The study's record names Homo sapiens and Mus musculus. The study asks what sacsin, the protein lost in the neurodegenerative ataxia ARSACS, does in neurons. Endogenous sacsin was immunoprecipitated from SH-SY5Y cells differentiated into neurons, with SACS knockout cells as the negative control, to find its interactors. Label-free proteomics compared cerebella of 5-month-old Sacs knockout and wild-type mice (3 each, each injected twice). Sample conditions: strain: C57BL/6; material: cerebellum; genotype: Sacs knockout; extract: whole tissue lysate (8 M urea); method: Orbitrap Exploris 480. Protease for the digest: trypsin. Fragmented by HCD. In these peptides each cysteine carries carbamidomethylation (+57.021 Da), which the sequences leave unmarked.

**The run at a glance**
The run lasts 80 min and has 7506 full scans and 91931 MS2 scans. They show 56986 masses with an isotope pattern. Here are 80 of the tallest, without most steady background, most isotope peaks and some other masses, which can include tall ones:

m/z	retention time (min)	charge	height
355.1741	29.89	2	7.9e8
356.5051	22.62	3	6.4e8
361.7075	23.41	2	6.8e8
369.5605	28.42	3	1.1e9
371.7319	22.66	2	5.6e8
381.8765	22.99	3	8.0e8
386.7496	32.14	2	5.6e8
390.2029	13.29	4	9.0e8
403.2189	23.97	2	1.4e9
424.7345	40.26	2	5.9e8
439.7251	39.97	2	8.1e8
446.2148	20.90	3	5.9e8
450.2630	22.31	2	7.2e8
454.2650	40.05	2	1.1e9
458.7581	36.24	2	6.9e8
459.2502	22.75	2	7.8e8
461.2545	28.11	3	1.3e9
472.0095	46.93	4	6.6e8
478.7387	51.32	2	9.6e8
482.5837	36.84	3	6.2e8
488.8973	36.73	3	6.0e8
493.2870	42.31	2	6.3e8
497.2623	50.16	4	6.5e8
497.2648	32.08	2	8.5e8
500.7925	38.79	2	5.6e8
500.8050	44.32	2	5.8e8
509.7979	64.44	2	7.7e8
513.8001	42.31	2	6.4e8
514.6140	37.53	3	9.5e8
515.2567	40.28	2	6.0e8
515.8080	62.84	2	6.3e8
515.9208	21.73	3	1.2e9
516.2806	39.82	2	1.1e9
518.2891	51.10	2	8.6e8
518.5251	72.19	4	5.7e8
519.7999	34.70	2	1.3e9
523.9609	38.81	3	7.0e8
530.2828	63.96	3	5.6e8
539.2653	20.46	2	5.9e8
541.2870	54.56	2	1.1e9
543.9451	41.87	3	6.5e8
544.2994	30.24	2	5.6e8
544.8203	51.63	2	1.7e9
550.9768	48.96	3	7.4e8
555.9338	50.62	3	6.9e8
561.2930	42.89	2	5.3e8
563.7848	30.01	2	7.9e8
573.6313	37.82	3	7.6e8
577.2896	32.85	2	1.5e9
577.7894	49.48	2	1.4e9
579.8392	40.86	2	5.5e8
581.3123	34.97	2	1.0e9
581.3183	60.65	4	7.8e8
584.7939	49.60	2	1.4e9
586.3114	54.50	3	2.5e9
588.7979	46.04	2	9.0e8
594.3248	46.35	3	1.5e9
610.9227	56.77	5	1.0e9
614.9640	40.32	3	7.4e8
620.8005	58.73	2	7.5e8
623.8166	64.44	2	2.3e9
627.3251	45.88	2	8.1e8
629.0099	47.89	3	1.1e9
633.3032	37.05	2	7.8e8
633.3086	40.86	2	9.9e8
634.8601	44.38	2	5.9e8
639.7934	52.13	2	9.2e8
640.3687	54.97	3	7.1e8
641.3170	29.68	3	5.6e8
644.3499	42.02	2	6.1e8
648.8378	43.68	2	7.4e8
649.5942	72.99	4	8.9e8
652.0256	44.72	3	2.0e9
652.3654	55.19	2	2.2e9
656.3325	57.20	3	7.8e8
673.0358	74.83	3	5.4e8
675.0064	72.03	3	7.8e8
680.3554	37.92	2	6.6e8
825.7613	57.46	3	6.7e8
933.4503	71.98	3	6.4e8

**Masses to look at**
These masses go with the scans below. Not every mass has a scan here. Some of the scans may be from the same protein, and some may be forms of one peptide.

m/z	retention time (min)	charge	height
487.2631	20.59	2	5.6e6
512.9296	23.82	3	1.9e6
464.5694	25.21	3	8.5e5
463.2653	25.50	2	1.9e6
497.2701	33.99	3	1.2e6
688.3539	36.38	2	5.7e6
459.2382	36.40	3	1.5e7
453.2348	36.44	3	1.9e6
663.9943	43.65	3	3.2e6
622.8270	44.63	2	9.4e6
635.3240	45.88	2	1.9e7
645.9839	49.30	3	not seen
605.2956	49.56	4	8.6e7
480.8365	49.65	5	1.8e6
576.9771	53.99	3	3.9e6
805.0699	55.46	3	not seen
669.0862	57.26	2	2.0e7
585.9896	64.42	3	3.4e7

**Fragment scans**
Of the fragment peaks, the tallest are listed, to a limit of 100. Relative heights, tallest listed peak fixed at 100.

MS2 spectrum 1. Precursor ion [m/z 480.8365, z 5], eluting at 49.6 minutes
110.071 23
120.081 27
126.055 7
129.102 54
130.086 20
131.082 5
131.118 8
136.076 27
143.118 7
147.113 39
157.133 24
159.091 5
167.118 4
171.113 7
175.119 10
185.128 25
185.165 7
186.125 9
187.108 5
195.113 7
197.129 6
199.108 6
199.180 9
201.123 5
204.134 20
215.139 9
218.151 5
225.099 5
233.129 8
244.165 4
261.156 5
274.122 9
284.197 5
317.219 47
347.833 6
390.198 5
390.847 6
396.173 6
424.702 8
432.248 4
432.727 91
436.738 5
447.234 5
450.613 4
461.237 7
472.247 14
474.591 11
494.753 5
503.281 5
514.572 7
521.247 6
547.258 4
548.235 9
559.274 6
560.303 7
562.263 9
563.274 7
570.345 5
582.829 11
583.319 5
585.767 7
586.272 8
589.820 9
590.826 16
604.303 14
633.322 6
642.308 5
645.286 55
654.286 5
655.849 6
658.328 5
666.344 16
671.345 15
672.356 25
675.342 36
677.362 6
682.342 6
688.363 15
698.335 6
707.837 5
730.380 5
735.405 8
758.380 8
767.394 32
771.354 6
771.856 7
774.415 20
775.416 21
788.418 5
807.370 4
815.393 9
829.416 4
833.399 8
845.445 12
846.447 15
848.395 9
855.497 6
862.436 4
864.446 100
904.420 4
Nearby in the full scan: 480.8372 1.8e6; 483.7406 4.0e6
Ranked matches:
#1 QAS(-h2o)AAENHIHELEEALAGERDK, 35%
#2 QASAAE(-h2o)NHIHELEEALAGERDK, 25%
#3 QASAAENHIHE(-h2o)LEEALAGERDK, 20%
Localization is not certain.
Protein: Lamin-B2 (Lmnb2, P21619)
Fragment annotation (top candidate): 129.102 y1-H2O | 147.113 y1 | 675.342 y6 | 110.071 imm. H | 130.086 y1-NH3 | 671.345 y12-H2O++ | 604.303 y5 | 586.272 b11++ isotope | 585.767 b11++ | 514.572 b14+++ | 771.856 b14++ isotope | 347.833 b10+++ | 771.354 b14++ | 559.274 y10++ | 521.247 b10++ | 390.847 b11+++ | 396.173 b8++ | 658.328 y6-NH3 | 788.418 y7 | 494.753 y9++ | 642.308 b12++ | 654.286 b7 | 904.420 b9

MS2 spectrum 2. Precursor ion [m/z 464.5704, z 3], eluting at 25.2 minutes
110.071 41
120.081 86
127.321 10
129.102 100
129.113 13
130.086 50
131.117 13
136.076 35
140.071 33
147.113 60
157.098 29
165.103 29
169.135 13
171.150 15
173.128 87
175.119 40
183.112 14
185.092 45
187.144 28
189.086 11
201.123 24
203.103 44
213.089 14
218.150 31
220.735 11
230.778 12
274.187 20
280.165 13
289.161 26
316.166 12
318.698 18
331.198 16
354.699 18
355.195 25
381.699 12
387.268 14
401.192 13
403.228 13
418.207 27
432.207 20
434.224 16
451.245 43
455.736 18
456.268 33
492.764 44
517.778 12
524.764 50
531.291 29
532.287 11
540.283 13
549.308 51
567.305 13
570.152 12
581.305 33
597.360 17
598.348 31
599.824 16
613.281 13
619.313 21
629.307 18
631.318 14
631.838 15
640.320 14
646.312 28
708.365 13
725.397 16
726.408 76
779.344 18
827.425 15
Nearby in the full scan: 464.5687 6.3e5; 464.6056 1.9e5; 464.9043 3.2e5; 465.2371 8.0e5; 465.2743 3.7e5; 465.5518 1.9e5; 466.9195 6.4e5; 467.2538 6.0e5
Ranked matches:
#1 ETLM(ox)RVDLENR, 99%
Protein: Lamin-B2 (Lmnb2, P21619)
Fragment annotation: 549.308 y9-CH4SO++ | 524.764 y8++ | 492.764 y8-CH4SO++ | 203.103 a2 | 451.245 y7++ | 175.119 y1 | 581.305 y9++ | 531.291 y4 | 646.312 y5 | 418.207 y3 | 289.161 y2 | 629.307 b5-H2O | 631.838 y10++ | 213.089 b2-H2O | 129.113 imm. R

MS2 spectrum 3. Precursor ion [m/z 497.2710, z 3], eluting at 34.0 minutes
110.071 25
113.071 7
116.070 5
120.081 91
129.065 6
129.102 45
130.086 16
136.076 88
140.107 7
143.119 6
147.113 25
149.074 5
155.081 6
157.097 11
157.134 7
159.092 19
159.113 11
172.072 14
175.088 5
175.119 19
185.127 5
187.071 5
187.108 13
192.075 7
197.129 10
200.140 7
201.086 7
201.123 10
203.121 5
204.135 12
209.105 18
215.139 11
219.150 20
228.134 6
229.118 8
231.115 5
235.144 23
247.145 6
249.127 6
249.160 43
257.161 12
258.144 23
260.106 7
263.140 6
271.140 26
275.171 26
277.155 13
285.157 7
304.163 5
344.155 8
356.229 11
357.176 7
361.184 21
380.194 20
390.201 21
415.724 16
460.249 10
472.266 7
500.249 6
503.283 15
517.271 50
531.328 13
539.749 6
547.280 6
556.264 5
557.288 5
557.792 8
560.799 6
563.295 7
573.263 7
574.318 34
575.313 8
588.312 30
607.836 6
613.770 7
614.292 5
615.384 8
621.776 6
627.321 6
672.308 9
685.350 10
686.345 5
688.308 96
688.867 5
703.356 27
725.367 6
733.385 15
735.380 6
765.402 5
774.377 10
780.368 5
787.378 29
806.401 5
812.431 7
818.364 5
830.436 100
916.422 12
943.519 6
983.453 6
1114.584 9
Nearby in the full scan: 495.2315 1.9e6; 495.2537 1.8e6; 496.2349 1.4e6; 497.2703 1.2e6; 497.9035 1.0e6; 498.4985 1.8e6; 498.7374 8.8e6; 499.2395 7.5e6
Ranked matches:
#1 IYVGNLPSDVREK, 99%
Protein: Serine/arginine-rich splicing factor 9 (Srsf9, Q9D0B0)
Fragment annotation: 830.436 y7 | 136.076 imm. Y | 129.102 y1-H2O | 249.160 a2 | 271.140 internal VGN | 147.113 y1 | 258.144 y2-H2O | 130.086 y1-NH3 | 415.724 y7++ | 733.385 y6 | 531.328 y4 | 277.155 b2 | 257.161 y4-H2O++ | 1114.584 y10 | 557.792 y10++ | 812.431 y7-H2O | 472.266 y8++ | 285.157 internal GNL | 607.836 b11++ | 943.519 y8 | 500.249 internal DVRE | 547.280 b5 | 688.867 y12++

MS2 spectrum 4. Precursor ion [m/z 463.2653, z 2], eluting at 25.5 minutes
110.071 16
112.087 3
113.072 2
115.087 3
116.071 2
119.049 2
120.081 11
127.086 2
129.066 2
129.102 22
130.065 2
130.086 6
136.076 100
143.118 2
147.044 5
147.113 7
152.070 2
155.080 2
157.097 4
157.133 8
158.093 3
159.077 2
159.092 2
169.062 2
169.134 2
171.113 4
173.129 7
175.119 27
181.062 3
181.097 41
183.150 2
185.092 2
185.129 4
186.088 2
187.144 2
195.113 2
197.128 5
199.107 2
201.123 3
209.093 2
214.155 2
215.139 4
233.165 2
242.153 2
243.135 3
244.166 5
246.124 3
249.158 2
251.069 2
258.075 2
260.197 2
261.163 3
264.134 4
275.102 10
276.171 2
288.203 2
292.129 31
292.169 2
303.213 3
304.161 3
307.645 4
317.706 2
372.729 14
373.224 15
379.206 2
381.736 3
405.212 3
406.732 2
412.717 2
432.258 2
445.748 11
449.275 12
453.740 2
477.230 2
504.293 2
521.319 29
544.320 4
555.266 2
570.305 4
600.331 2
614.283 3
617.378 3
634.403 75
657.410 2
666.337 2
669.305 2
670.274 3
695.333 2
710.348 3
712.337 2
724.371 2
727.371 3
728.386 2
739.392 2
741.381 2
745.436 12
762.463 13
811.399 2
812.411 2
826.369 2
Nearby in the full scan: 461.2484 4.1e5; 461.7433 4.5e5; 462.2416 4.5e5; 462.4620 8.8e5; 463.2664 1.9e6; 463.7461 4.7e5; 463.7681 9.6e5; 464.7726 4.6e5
Ranked matches:
#1 YQLAFKR, 95%
Protein: Guanine nucleotide-binding protein G(I)/G(S)/G(O) subunit gamma-13 (Gng13, Q9JMF3)
Fragment annotation: 136.076 imm. Y | 634.403 y5 | 292.129 b2 | 521.319 y4 | 175.119 y1 | 373.224 y6-NH3++ | 762.463 y6 | 745.436 y6-NH3 | 120.081 imm. F | 275.102 b2-NH3 | 157.133 internal LA-CO | 264.134 a2 | 185.129 internal LA | 381.736 y6++ | 617.378 y5-NH3 | 303.213 y2 | 112.087 imm. R-NH3 | 158.093 y1-NH3 | 261.163 y4++ | 405.212 b3 | 276.171 internal FK | 317.706 y5++ | 504.293 y4-NH3

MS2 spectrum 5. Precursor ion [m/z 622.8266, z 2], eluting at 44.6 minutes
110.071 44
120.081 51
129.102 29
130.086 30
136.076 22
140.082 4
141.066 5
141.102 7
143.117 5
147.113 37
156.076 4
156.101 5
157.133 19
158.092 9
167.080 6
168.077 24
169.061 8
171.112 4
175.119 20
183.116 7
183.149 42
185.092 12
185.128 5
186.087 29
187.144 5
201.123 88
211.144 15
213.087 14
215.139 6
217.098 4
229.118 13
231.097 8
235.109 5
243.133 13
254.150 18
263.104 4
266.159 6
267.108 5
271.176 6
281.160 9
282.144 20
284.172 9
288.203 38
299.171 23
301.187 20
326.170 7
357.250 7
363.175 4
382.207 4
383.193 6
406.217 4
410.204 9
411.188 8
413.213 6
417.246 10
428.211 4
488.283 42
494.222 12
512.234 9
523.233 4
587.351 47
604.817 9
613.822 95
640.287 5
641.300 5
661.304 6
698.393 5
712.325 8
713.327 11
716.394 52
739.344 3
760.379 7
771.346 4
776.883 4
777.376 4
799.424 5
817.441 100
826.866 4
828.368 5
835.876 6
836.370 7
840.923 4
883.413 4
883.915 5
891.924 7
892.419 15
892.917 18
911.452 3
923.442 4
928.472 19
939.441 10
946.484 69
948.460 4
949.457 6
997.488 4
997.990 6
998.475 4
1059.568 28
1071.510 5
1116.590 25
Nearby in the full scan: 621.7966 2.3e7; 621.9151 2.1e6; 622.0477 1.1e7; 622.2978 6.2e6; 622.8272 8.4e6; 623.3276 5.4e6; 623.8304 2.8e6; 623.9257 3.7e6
Ranked matches:
#1 QGLETEVAELR, 99%
Protein: Lamin-B2 (Lmnb2, P21619)
Fragment annotation: 817.441 y7 | 613.822 p-H2O++ | 201.123 internal EV-CO | 946.484 y8 | 716.394 y6 | 587.351 y5 | 488.283 y4 | 288.203 y2 | 186.087 b2 | 1059.568 y9 | 1116.590 y10 | 168.077 b2-H2O | 299.171 b3 | 175.119 y1 | 282.144 b3-NH3 | 928.472 y8-H2O | 213.087 internal ET-H2O | 243.133 internal LE | 229.118 internal EV | 417.246 y3 | 939.441 b9-H2O | 158.092 a2 | 281.160 b3-H2O | 410.204 b4-H2O | 512.234 b5-NH3 | 411.188 b4-NH3 | 231.097 internal ET | 169.061 b2-NH3 | 215.139 internal LE-CO | 271.176 a3 | 640.287 b6-H2O | 143.117 internal GL-CO | 799.424 y7-H2O | 171.112 internal GL | 428.211 b4

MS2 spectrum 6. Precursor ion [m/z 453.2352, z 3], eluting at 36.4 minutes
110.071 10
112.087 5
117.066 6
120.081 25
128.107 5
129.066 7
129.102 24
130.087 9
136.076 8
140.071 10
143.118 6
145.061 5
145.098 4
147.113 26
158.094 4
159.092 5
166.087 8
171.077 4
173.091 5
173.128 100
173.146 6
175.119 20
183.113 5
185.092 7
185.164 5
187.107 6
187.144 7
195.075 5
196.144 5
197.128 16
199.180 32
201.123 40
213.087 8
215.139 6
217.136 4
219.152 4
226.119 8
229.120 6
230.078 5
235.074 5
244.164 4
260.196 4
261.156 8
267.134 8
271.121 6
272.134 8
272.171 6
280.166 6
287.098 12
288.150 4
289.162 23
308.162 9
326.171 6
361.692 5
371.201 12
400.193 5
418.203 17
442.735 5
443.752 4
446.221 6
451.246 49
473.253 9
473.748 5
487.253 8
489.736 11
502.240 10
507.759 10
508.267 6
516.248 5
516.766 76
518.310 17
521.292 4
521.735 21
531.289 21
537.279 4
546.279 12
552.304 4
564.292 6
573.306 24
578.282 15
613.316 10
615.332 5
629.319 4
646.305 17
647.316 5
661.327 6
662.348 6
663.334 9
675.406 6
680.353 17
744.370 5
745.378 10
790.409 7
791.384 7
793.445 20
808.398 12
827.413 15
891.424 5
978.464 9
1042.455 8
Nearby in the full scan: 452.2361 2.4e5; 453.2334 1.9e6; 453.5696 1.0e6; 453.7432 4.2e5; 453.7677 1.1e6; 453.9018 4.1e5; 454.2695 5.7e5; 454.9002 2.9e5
Against scan 2, the neutral mass is about 34.01 Da lighter. Shared peaks include scan 2's y1, y2, y3, y4 and y7++.
Ranked matches:
#1 (pyro)-ETLMRVDLENR, 70%
Protein: Lamin-B2 (Lmnb2, P21619), if the peptide is right
Fragment annotation: 516.766 y8++ | 451.246 y7++ | 573.306 y9++ | 289.162 y2 | 531.289 y4 | 175.119 y1 | 418.203 y3 | 827.413 b7 | 371.201 internal RVD | 613.316 b5 | 507.759 y8-H2O++ | 745.378 y6 | 308.162 b3-H2O | 213.087 b2 | 272.134 y2-NH3 | 185.092 a2 | 326.171 b3 | 112.087 imm. R-NH3 | 195.075 b2-H2O | 400.193 y3-H2O | 442.735 y7-NH3++ | 158.094 y1-NH3

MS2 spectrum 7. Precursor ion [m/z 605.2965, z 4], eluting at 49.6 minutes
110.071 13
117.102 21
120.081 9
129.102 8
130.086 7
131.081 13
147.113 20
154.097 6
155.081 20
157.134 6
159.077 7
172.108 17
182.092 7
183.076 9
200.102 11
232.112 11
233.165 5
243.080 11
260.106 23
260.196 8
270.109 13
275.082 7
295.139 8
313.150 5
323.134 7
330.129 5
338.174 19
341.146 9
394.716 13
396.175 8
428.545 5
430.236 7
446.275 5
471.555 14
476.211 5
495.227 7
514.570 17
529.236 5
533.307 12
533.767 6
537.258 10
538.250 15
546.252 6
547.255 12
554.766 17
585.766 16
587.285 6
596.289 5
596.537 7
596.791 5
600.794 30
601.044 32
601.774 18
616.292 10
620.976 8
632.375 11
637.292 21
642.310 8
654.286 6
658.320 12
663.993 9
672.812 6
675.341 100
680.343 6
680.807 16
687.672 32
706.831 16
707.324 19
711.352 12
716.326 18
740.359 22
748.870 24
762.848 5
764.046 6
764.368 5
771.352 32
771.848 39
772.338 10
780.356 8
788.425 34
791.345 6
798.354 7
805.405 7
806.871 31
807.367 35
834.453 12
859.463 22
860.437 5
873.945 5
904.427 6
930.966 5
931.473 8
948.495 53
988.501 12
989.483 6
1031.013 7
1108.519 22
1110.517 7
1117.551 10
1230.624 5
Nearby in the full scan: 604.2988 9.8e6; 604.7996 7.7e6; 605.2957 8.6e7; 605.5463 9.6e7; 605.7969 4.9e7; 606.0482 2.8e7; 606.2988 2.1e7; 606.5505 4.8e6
Ranked matches:
#1 QASAAENHIHELEEALAGERDK, 99%
Protein: Lamin-B2 (Lmnb2, P21619)
Fragment annotation: 675.341 y6 | 771.848 b14-NH3++ | 807.367 b15-NH3++ | 788.425 y7 | 771.352 b14-H2O++ | 687.672 y18+++ | 601.044 p-NH3++++ | 806.871 b15-H2O++ | 600.794 p-H2O++++ | 748.870 y13++ | 859.463 y8 | 740.359 y20+++ | 147.113 y1 | 707.324 b13-NH3++ | 338.174 y6++ | 172.108 a2 | 706.831 b13-H2O++ | 585.766 b11-H2O++ | 131.081 internal AS-CO | 394.716 y7++ | 270.109 b3-NH3 | 110.071 imm. H | 988.501 y9 | 658.320 y6-NH3 | 711.352 y19+++ | 200.102 b2 | 1117.551 y10 | 183.076 b2-NH3 | 341.146 b4-NH3 | 663.993 y17+++ | 396.175 b8-H2O++ | 129.102 y1-H2O | 780.356 b14++ | 620.976 y16+++ | 931.473 y16++ isotope | 642.310 b12-H2O++ | 430.236 y8++ | 1031.013 y18++ | 805.405 y14++ | 182.092 b2-H2O | 159.077 internal AS | 130.086 y1-NH3 | 904.427 b9-H2O | 654.286 b7-H2O | 791.345 b8-H2O | 680.343 y12++ | 764.046 y21+++ | 587.285 y5-NH3 | 533.767 y19++++ | 930.966 y16++ | 873.945 y15++ | 1230.624 y11 | 330.129 internal EEA

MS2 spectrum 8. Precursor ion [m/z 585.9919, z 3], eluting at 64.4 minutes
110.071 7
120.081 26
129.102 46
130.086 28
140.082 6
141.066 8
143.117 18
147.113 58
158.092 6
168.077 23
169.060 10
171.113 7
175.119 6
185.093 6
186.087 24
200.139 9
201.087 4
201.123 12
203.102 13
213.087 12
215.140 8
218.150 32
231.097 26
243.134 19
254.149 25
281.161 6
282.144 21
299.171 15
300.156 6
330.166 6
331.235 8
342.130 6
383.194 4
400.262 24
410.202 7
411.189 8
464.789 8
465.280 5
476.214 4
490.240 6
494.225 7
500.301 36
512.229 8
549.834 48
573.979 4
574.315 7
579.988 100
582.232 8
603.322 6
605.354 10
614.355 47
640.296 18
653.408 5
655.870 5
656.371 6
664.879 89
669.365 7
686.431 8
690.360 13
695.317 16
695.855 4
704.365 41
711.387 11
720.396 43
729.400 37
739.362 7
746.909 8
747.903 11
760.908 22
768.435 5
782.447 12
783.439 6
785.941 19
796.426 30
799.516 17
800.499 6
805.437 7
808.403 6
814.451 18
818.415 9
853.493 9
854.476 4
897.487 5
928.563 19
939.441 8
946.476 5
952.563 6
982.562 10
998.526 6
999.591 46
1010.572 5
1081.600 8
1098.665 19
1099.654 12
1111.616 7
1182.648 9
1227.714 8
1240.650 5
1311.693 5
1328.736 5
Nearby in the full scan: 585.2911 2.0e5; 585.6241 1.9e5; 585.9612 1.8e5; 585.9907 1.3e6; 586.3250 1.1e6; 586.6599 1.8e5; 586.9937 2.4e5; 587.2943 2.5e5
Compared with scan 5, the neutral mass is about 511.32 Da heavier. Shared peaks include that scan's b2 and b3. Moved by the same mass: that scan's y1 to 686.431 (y6 here), y2 to 799.516 (y7 here), y3 to 928.563 (y8 here), y4 to 999.591 (y9 here), y5 to 1098.665 (y10 here).
Ranked matches:
#1 QGLETEVAELRAQLAK, 99%
Protein: Lamin-B2 (Lmnb2, P21619)
Fragment annotation: 579.988 p-H2O+++ | 664.879 y12++ | 147.113 y1 | 549.834 y10++ | 614.355 y11++ | 999.591 y9 | 129.102 y1-H2O | 720.396 y13-H2O++ | 704.365 b13-H2O++ | 729.400 y13++ | 500.301 y9++ | 218.150 y2 | 796.426 b15-H2O++ | 130.086 y1-NH3 | 231.097 internal ET | 186.087 b2 | 400.262 y7++ | 168.077 b2-H2O | 760.908 b14-H2O++ | 282.144 b3-NH3 | 928.563 y8 | 1098.665 y10 | 785.941 y14++ | 243.134 internal LE | 814.451 y15++ | 640.296 b6-H2O | 143.117 internal GL-CO | 799.516 y7 | 299.171 b3 | 203.102 internal ET-CO | 201.123 y2-NH3 | 213.087 internal ET-H2O | 169.060 b2-NH3 | 605.354 y11-H2O++ | 982.562 y9-NH3 | 200.139 y2-H2O | 939.441 b9-H2O | 411.189 b4-NH3 | 331.235 y3 | 1227.714 y11 | 215.140 internal LE-CO | 464.789 y8++ | 512.229 b5-NH3 | 686.431 y6 | 805.437 b15++ | 739.362 b7-H2O | 171.113 internal GL | 410.202 b4-H2O | 330.166 internal TEV | 656.371 y12-NH3++ | 300.156 internal GLE | 158.092 a2 | 281.161 b3-H2O | 1328.736 y12 | 655.870 y12-H2O++ | 201.087 internal AE
Probably co-isolated: HWEEILQQSLWER [z=3] - 175.119 y1 | 490.240 y3 | 582.232 b4 | 603.322 y4 | 690.360 y5 | 695.317 b5 | 808.403 b6 | 818.415 y6 | 946.476 y7

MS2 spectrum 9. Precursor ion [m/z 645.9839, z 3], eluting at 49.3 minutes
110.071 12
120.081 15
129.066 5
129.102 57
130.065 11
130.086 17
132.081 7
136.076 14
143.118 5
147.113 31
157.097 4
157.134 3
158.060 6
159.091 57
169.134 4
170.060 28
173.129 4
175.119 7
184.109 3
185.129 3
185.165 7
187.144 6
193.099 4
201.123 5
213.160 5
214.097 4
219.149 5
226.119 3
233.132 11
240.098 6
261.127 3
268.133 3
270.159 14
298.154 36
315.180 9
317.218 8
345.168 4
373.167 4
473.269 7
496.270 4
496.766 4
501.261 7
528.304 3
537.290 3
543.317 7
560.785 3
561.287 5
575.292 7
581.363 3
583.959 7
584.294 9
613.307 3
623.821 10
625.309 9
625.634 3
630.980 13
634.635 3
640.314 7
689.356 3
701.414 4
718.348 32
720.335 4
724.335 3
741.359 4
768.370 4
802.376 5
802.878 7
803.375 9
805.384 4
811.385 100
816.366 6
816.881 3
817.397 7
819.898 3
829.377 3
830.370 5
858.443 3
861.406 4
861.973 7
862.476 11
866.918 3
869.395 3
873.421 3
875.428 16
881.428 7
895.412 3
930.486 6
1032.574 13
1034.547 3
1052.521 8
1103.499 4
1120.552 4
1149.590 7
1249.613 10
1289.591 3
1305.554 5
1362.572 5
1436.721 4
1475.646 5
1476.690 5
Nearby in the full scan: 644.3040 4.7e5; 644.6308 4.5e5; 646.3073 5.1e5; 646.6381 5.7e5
Ranked matches:
#1 WKWWEEERYPEGIK, 99%
Protein: DNA topoisomerase 1 (Top1, Q04750)
Fragment annotation: 811.385 y12++ | 129.102 y1-H2O | 159.091 imm. W | 298.154 b2-NH3 | 718.348 y11++ | 147.113 y1 | 130.086 y1-NH3 | 875.428 y13++ | 136.076 imm. Y | 862.476 y7 | 1249.613 y10 | 584.294 y13+++ isotope | 315.180 b2 | 803.375 y12-NH3++ isotope | 625.309 y10++ | 317.218 y3 | 802.878 y12-NH3++ | 583.959 y13+++ | 640.314 p-NH3+++ | 501.261 b3 | 473.269 a3 | 543.317 y5 | 802.376 y12-H2O++ | 830.370 b12-NH3++ | 1120.552 y9 | 496.270 y8++ | 373.167 internal WW | 689.356 y6-NH3 | 560.785 y9++ | 866.918 y13-NH3++ | 895.412 b13++

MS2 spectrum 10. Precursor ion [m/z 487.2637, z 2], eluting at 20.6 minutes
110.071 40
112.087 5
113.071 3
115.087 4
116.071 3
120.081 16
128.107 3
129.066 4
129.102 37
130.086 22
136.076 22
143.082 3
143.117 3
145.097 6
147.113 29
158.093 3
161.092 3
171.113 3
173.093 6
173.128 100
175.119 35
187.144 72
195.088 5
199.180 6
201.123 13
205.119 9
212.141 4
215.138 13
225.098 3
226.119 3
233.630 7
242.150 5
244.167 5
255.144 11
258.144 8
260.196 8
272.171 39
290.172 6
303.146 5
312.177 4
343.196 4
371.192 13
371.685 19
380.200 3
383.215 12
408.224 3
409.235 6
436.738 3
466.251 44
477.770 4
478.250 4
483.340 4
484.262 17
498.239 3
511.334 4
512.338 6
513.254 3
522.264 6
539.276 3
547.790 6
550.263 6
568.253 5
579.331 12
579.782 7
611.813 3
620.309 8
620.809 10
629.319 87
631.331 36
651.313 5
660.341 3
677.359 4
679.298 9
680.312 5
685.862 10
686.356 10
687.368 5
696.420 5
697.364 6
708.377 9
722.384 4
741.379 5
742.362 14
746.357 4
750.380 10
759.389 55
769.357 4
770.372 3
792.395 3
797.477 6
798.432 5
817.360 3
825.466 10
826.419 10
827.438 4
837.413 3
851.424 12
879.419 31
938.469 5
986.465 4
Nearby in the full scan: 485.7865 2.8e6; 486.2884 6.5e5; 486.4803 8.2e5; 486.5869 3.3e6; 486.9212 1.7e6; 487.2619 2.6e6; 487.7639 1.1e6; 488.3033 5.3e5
Ranked matches:
#1 TLQFTAHR, 99%
Protein: ADP-ribosylation factor GTPase-activating protein 1 (Arfgap1, Q9EPJ9)
Fragment annotation: 187.144 a2 | 759.389 y6 | 466.251 y4-H2O | 110.071 imm. H | 631.331 y5 | 175.119 y1 | 371.685 y6-NH3++ | 484.262 y4 | 120.081 imm. F | 742.362 y6-NH3 | 215.138 b2 | 371.192 y6-H2O++ | 383.215 y3 | 233.630 y4-H2O++ | 112.087 imm. R-NH3 | 741.379 y6-H2O | 312.177 y2 | 343.196 b3 | 380.200 y6++ | 436.738 y7++ | 158.093 y1-NH3

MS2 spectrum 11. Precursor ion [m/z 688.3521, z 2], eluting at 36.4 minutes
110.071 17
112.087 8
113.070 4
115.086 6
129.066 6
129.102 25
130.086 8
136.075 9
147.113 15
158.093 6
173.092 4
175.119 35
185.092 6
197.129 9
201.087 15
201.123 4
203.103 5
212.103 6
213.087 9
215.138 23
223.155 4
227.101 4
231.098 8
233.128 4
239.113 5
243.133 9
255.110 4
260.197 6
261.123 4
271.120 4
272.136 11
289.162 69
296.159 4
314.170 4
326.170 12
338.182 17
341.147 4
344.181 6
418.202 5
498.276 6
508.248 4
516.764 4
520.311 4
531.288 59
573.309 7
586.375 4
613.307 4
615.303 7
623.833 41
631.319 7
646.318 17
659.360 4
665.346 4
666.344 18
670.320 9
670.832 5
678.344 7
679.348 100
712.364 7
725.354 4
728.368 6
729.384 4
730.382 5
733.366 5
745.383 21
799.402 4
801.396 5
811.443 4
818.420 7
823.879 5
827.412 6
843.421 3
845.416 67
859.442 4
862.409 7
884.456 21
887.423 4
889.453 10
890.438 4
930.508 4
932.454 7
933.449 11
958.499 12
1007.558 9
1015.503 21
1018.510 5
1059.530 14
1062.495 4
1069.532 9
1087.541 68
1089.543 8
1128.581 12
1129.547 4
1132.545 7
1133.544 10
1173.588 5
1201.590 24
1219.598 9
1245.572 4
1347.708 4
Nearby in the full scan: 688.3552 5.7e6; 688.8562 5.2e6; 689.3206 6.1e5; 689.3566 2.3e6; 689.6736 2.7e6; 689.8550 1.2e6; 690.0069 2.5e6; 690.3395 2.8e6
Relative to scan 2, the neutral mass is about 16.00 Da lighter. The peaks in common include scan 2's y1, y2, y3, y4 and y5. Shifted by that mass, divided by the ion's charge: that scan's y8++ to 516.764, y9++ to 573.309, y10++ to 623.833.
Ranked matches:
#1 ETLMRVDLENR, 99%
Protein: Lamin-B2 (Lmnb2, P21619)
Fragment annotation: 679.348 p-H2O++ | 289.162 y2 | 1087.541 b9 | 845.416 b7 | 531.288 y4 | 623.833 y10++ | 175.119 y1 | 1201.590 b10 | 215.138 internal TL | 884.456 y7-NH3 | 745.383 y6 | 1015.503 y8-NH3 | 646.318 y5 | 1128.581 y9-NH3 | 958.499 b8 | 326.170 b3-H2O | 272.136 y2-NH3 | 1069.532 b9-H2O | 243.133 internal LE | 213.087 b2-H2O | 197.129 internal TL-H2O | 112.087 imm. R-NH3 | 231.098 b2 | 631.319 b5 | 573.309 y9++ | 344.181 b3 | 158.093 y1-NH3 | 827.412 b7-H2O | 418.202 y3 | 1173.588 a10 | 730.382 b6 | 203.103 a2 | 508.248 y8-NH3++ | 613.307 b5-H2O | 516.764 y8++ | 930.508 a8

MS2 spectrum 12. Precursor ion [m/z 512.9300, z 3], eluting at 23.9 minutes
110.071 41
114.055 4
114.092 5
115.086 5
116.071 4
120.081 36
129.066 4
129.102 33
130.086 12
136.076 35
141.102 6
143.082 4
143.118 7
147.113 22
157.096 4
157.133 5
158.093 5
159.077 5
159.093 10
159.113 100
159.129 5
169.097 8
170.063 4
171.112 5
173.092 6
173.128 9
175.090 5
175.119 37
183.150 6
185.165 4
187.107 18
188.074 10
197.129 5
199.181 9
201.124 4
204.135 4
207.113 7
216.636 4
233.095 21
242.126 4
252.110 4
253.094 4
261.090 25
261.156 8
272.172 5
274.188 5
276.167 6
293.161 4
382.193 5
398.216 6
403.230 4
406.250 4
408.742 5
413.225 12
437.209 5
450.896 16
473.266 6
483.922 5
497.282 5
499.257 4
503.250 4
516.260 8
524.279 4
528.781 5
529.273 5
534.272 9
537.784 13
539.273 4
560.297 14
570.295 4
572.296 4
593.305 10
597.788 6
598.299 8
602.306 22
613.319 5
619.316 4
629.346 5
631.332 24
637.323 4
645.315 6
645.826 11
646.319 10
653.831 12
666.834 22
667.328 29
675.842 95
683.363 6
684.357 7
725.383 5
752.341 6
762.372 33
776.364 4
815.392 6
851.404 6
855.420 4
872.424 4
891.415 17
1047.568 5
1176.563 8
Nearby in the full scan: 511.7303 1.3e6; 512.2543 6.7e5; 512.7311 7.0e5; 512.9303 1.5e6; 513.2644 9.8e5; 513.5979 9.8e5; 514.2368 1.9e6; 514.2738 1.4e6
Ranked matches:
#1 SVFEEEVRETRR, 99%
Protein: Lamin-B2 (Lmnb2, P21619)
Fragment annotation: 159.113 a2 | 675.842 y10++ | 175.119 y1 | 120.081 imm. F | 667.328 y10-NH3++ | 666.834 y10-H2O++ | 602.306 y9++ | 187.107 b2 | 450.896 y10+++ | 537.784 y8++ | 593.305 y9-H2O++ | 169.097 b2-H2O | 473.266 y7++ | 483.922 y11+++ | 725.383 y11++ | 529.273 y8-NH3++ | 408.742 y6++ | 158.093 y1-NH3 | 528.781 y8-H2O++ | 216.636 y3++
Probably co-isolated: KQQMLENQMEVR [z=3] - 274.188 y2 | 403.230 y3 | 516.260 b4 | 534.272 y4 | 629.346 b5 | 872.424 b7

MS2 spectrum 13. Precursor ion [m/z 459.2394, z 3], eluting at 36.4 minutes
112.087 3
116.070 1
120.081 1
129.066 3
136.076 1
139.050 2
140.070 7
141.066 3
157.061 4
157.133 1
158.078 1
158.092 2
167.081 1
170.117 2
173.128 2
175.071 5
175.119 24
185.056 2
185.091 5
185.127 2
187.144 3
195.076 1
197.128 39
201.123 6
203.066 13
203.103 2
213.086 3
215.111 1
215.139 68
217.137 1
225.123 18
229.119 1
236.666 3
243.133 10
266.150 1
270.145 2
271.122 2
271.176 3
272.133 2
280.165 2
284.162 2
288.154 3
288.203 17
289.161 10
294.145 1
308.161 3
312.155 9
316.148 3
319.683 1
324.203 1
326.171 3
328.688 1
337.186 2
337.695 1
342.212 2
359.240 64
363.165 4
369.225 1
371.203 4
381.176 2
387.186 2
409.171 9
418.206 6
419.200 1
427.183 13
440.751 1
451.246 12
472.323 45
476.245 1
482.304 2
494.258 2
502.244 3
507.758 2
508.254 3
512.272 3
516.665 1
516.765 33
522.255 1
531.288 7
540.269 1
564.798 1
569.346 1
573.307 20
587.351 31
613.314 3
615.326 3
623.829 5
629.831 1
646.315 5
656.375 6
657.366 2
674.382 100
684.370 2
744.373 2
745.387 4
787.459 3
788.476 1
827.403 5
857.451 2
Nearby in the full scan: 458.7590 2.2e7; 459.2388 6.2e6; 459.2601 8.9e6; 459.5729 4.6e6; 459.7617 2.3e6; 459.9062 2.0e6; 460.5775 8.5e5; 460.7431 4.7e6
Same neutral mass as scan 11, at another charge and at about the same time. The peaks in common include that scan's y2, y3, y4, y5, y6, y8++, y9++ and y10++.
Ranked matches:
#1 ETLMRVDLENR, 99%
Protein: Lamin-B2 (Lmnb2, P21619)
Fragment annotation: 516.765 y8++ | 175.119 y1 | 573.307 y9++ | 451.246 y7++ | 289.161 y2 | 531.288 y4 | 418.206 y3 | 646.315 y5 | 623.829 y10++ | 827.403 b7-H2O | 371.203 internal RVD | 745.387 y6 | 613.314 b5-H2O | 502.244 internal MRVD | 213.086 b2-H2O | 508.254 y8-NH3++ | 326.171 b3-H2O | 112.087 imm. R-NH3 | 158.092 y1-NH3 | 507.758 y8-H2O++ | 272.133 y2-NH3 | 203.103 a2 | 564.798 y9-NH3++ | 266.150 y4++

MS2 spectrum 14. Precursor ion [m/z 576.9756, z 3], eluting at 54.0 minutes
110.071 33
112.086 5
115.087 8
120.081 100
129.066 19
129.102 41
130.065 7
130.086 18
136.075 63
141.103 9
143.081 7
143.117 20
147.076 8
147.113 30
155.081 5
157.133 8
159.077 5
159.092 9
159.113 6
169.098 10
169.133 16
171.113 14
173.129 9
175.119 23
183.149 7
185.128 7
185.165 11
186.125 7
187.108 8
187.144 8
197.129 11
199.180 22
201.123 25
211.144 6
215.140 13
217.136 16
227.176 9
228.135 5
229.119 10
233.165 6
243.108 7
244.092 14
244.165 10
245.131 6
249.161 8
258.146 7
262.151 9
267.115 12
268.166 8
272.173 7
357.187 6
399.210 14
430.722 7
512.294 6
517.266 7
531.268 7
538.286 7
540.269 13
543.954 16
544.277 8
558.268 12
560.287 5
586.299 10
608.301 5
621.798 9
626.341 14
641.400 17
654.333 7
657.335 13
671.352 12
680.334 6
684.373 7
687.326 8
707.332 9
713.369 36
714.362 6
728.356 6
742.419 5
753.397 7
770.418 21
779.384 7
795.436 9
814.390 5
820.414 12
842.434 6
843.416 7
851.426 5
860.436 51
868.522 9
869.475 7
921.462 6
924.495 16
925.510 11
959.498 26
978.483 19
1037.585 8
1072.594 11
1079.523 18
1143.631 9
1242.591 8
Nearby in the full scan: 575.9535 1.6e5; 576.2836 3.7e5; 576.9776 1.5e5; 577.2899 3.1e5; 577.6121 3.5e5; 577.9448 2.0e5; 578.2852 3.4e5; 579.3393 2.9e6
Ranked matches:
#1 VPFNQALVFSNLHSR, 99%
Protein: Probable ATP-dependent RNA helicase DDX20 (Ddx20, Q9JJY4)
Fragment annotation: 120.081 imm. F | 860.436 y7 | 713.369 y6 | 110.071 imm. H | 959.498 y8 | 175.119 y1 | 770.418 b7 | 543.954 y14+++ | 169.133 a2 | 399.210 y3 | 626.341 y5 | 657.335 b6 | 671.352 internal PFNQAL | 558.268 internal PFNQA | 1072.594 y9 | 197.129 b2 | 586.299 b5 | 1143.631 y10 | 262.151 y2 | 753.397 b7-NH3 | 843.416 y7-NH3 | 430.722 y7++ | 842.434 y7-H2O | 512.294 y4 | 357.187 y6++ | 742.419 a7 | 112.086 imm. R-NH3

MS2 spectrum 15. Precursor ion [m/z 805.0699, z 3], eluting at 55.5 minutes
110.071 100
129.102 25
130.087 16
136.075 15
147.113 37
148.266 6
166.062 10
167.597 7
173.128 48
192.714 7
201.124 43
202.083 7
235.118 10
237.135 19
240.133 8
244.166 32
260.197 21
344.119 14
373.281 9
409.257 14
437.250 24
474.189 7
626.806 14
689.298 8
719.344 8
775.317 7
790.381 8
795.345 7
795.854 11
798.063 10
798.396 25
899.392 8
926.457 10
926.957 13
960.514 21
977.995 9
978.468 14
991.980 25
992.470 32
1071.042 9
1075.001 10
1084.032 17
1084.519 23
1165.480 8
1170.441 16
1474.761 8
Ranked matches: no peptide assigned

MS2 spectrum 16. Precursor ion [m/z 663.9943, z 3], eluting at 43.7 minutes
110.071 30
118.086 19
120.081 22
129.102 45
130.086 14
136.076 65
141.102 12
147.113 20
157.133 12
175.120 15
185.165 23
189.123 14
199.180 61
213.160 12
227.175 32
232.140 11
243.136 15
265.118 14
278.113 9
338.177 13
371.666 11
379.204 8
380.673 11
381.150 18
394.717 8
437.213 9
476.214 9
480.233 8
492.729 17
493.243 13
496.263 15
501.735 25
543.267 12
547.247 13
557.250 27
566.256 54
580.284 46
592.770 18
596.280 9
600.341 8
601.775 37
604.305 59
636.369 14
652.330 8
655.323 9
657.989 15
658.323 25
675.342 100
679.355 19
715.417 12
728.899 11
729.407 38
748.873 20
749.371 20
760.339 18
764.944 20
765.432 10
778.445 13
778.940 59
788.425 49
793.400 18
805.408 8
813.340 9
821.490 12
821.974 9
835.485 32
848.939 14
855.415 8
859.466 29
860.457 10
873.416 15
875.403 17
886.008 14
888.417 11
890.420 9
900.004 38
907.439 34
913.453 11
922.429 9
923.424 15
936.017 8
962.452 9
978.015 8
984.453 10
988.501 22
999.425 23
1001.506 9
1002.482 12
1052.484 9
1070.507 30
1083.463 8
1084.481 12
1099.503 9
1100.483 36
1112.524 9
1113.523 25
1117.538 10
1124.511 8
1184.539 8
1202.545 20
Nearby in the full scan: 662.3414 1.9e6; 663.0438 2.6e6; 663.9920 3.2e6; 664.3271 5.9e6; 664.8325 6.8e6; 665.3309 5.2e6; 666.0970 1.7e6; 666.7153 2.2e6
Against scan 7, the neutral mass is about 428.20 Da lighter. Shared peaks include that scan's y6++, y7, y7++, y8, y9, y10, y13++ and y14++. Shifted by that mass, divided by the ion's charge: that scan's b14++ to 566.256 (b9++ here).
Ranked matches:
#1 ENHIHELEEALAGERDK, 99%
Protein: Lamin-B2 (Lmnb2, P21619)
Fragment annotation: 675.342 y6 | 604.305 y5 | 566.256 b9++ | 788.425 y7 | 129.102 y1-H2O | 601.775 b10++ | 110.071 imm. H | 859.466 y8 | 557.250 b9-H2O++ | 501.735 b8++ | 658.323 b11++ | 988.501 y9 | 1202.545 b10 | 749.371 y13++ isotope | 147.113 y1 | 748.873 y13++ | 760.339 b6 | 592.770 b10-H2O++ | 381.150 b3 | 492.729 b8-H2O++ | 657.989 p-H2O+++ | 873.416 b7 | 130.086 y1-NH3 | 338.177 y6++ | 1002.482 b8 | 371.666 b6-H2O++ | 380.673 b6++ | 1117.538 y10 | 984.453 b8-H2O | 922.429 b16++ | 437.213 b7++ | 805.408 y14++ | 394.717 y7++ | 855.415 b7-H2O | 1184.539 b10-H2O

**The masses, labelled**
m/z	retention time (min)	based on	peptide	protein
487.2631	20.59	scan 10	TLQFTAHR	Arfgap1
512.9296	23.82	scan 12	SVFEEEVRETRR	Lmnb2
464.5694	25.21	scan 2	ETLM(ox)RVDLENR	Lmnb2
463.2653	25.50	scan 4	YQLAFKR	Gng13
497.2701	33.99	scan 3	IYVGNLPSDVREK	Srsf9
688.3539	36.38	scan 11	ETLMRVDLENR	Lmnb2
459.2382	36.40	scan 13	ETLMRVDLENR	Lmnb2
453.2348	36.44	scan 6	(pyro)-ETLMRVDLENR (uncertain)	Lmnb2, if the peptide is right
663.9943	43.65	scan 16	ENHIHELEEALAGERDK	Lmnb2
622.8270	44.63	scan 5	QGLETEVAELR	Lmnb2
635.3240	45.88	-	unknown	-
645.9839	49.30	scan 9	WKWWEEERYPEGIK	Top1
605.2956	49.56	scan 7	QASAAENHIHELEEALAGERDK	Lmnb2
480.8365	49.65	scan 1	QAS(-h2o)AAENHIHELEEALAGERDK (site uncertain)	Lmnb2
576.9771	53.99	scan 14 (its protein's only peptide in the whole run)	VPFNQALVFSNLHSR	Ddx20 (rests on one peptide)
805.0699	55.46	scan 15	unknown	-
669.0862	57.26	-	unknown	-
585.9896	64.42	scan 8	QGLETEVAELRAQLAK	Lmnb2

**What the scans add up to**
- Scans 1, 2, 5, 7, 8, 11, 12, 13 and 16: 6 peptides of Lamin-B2 (Lmnb2, P21619). These scans cover residues 149-164, 179-189, 202-213 and 305-326 of its 596 residues. Scan 6 may belong here too.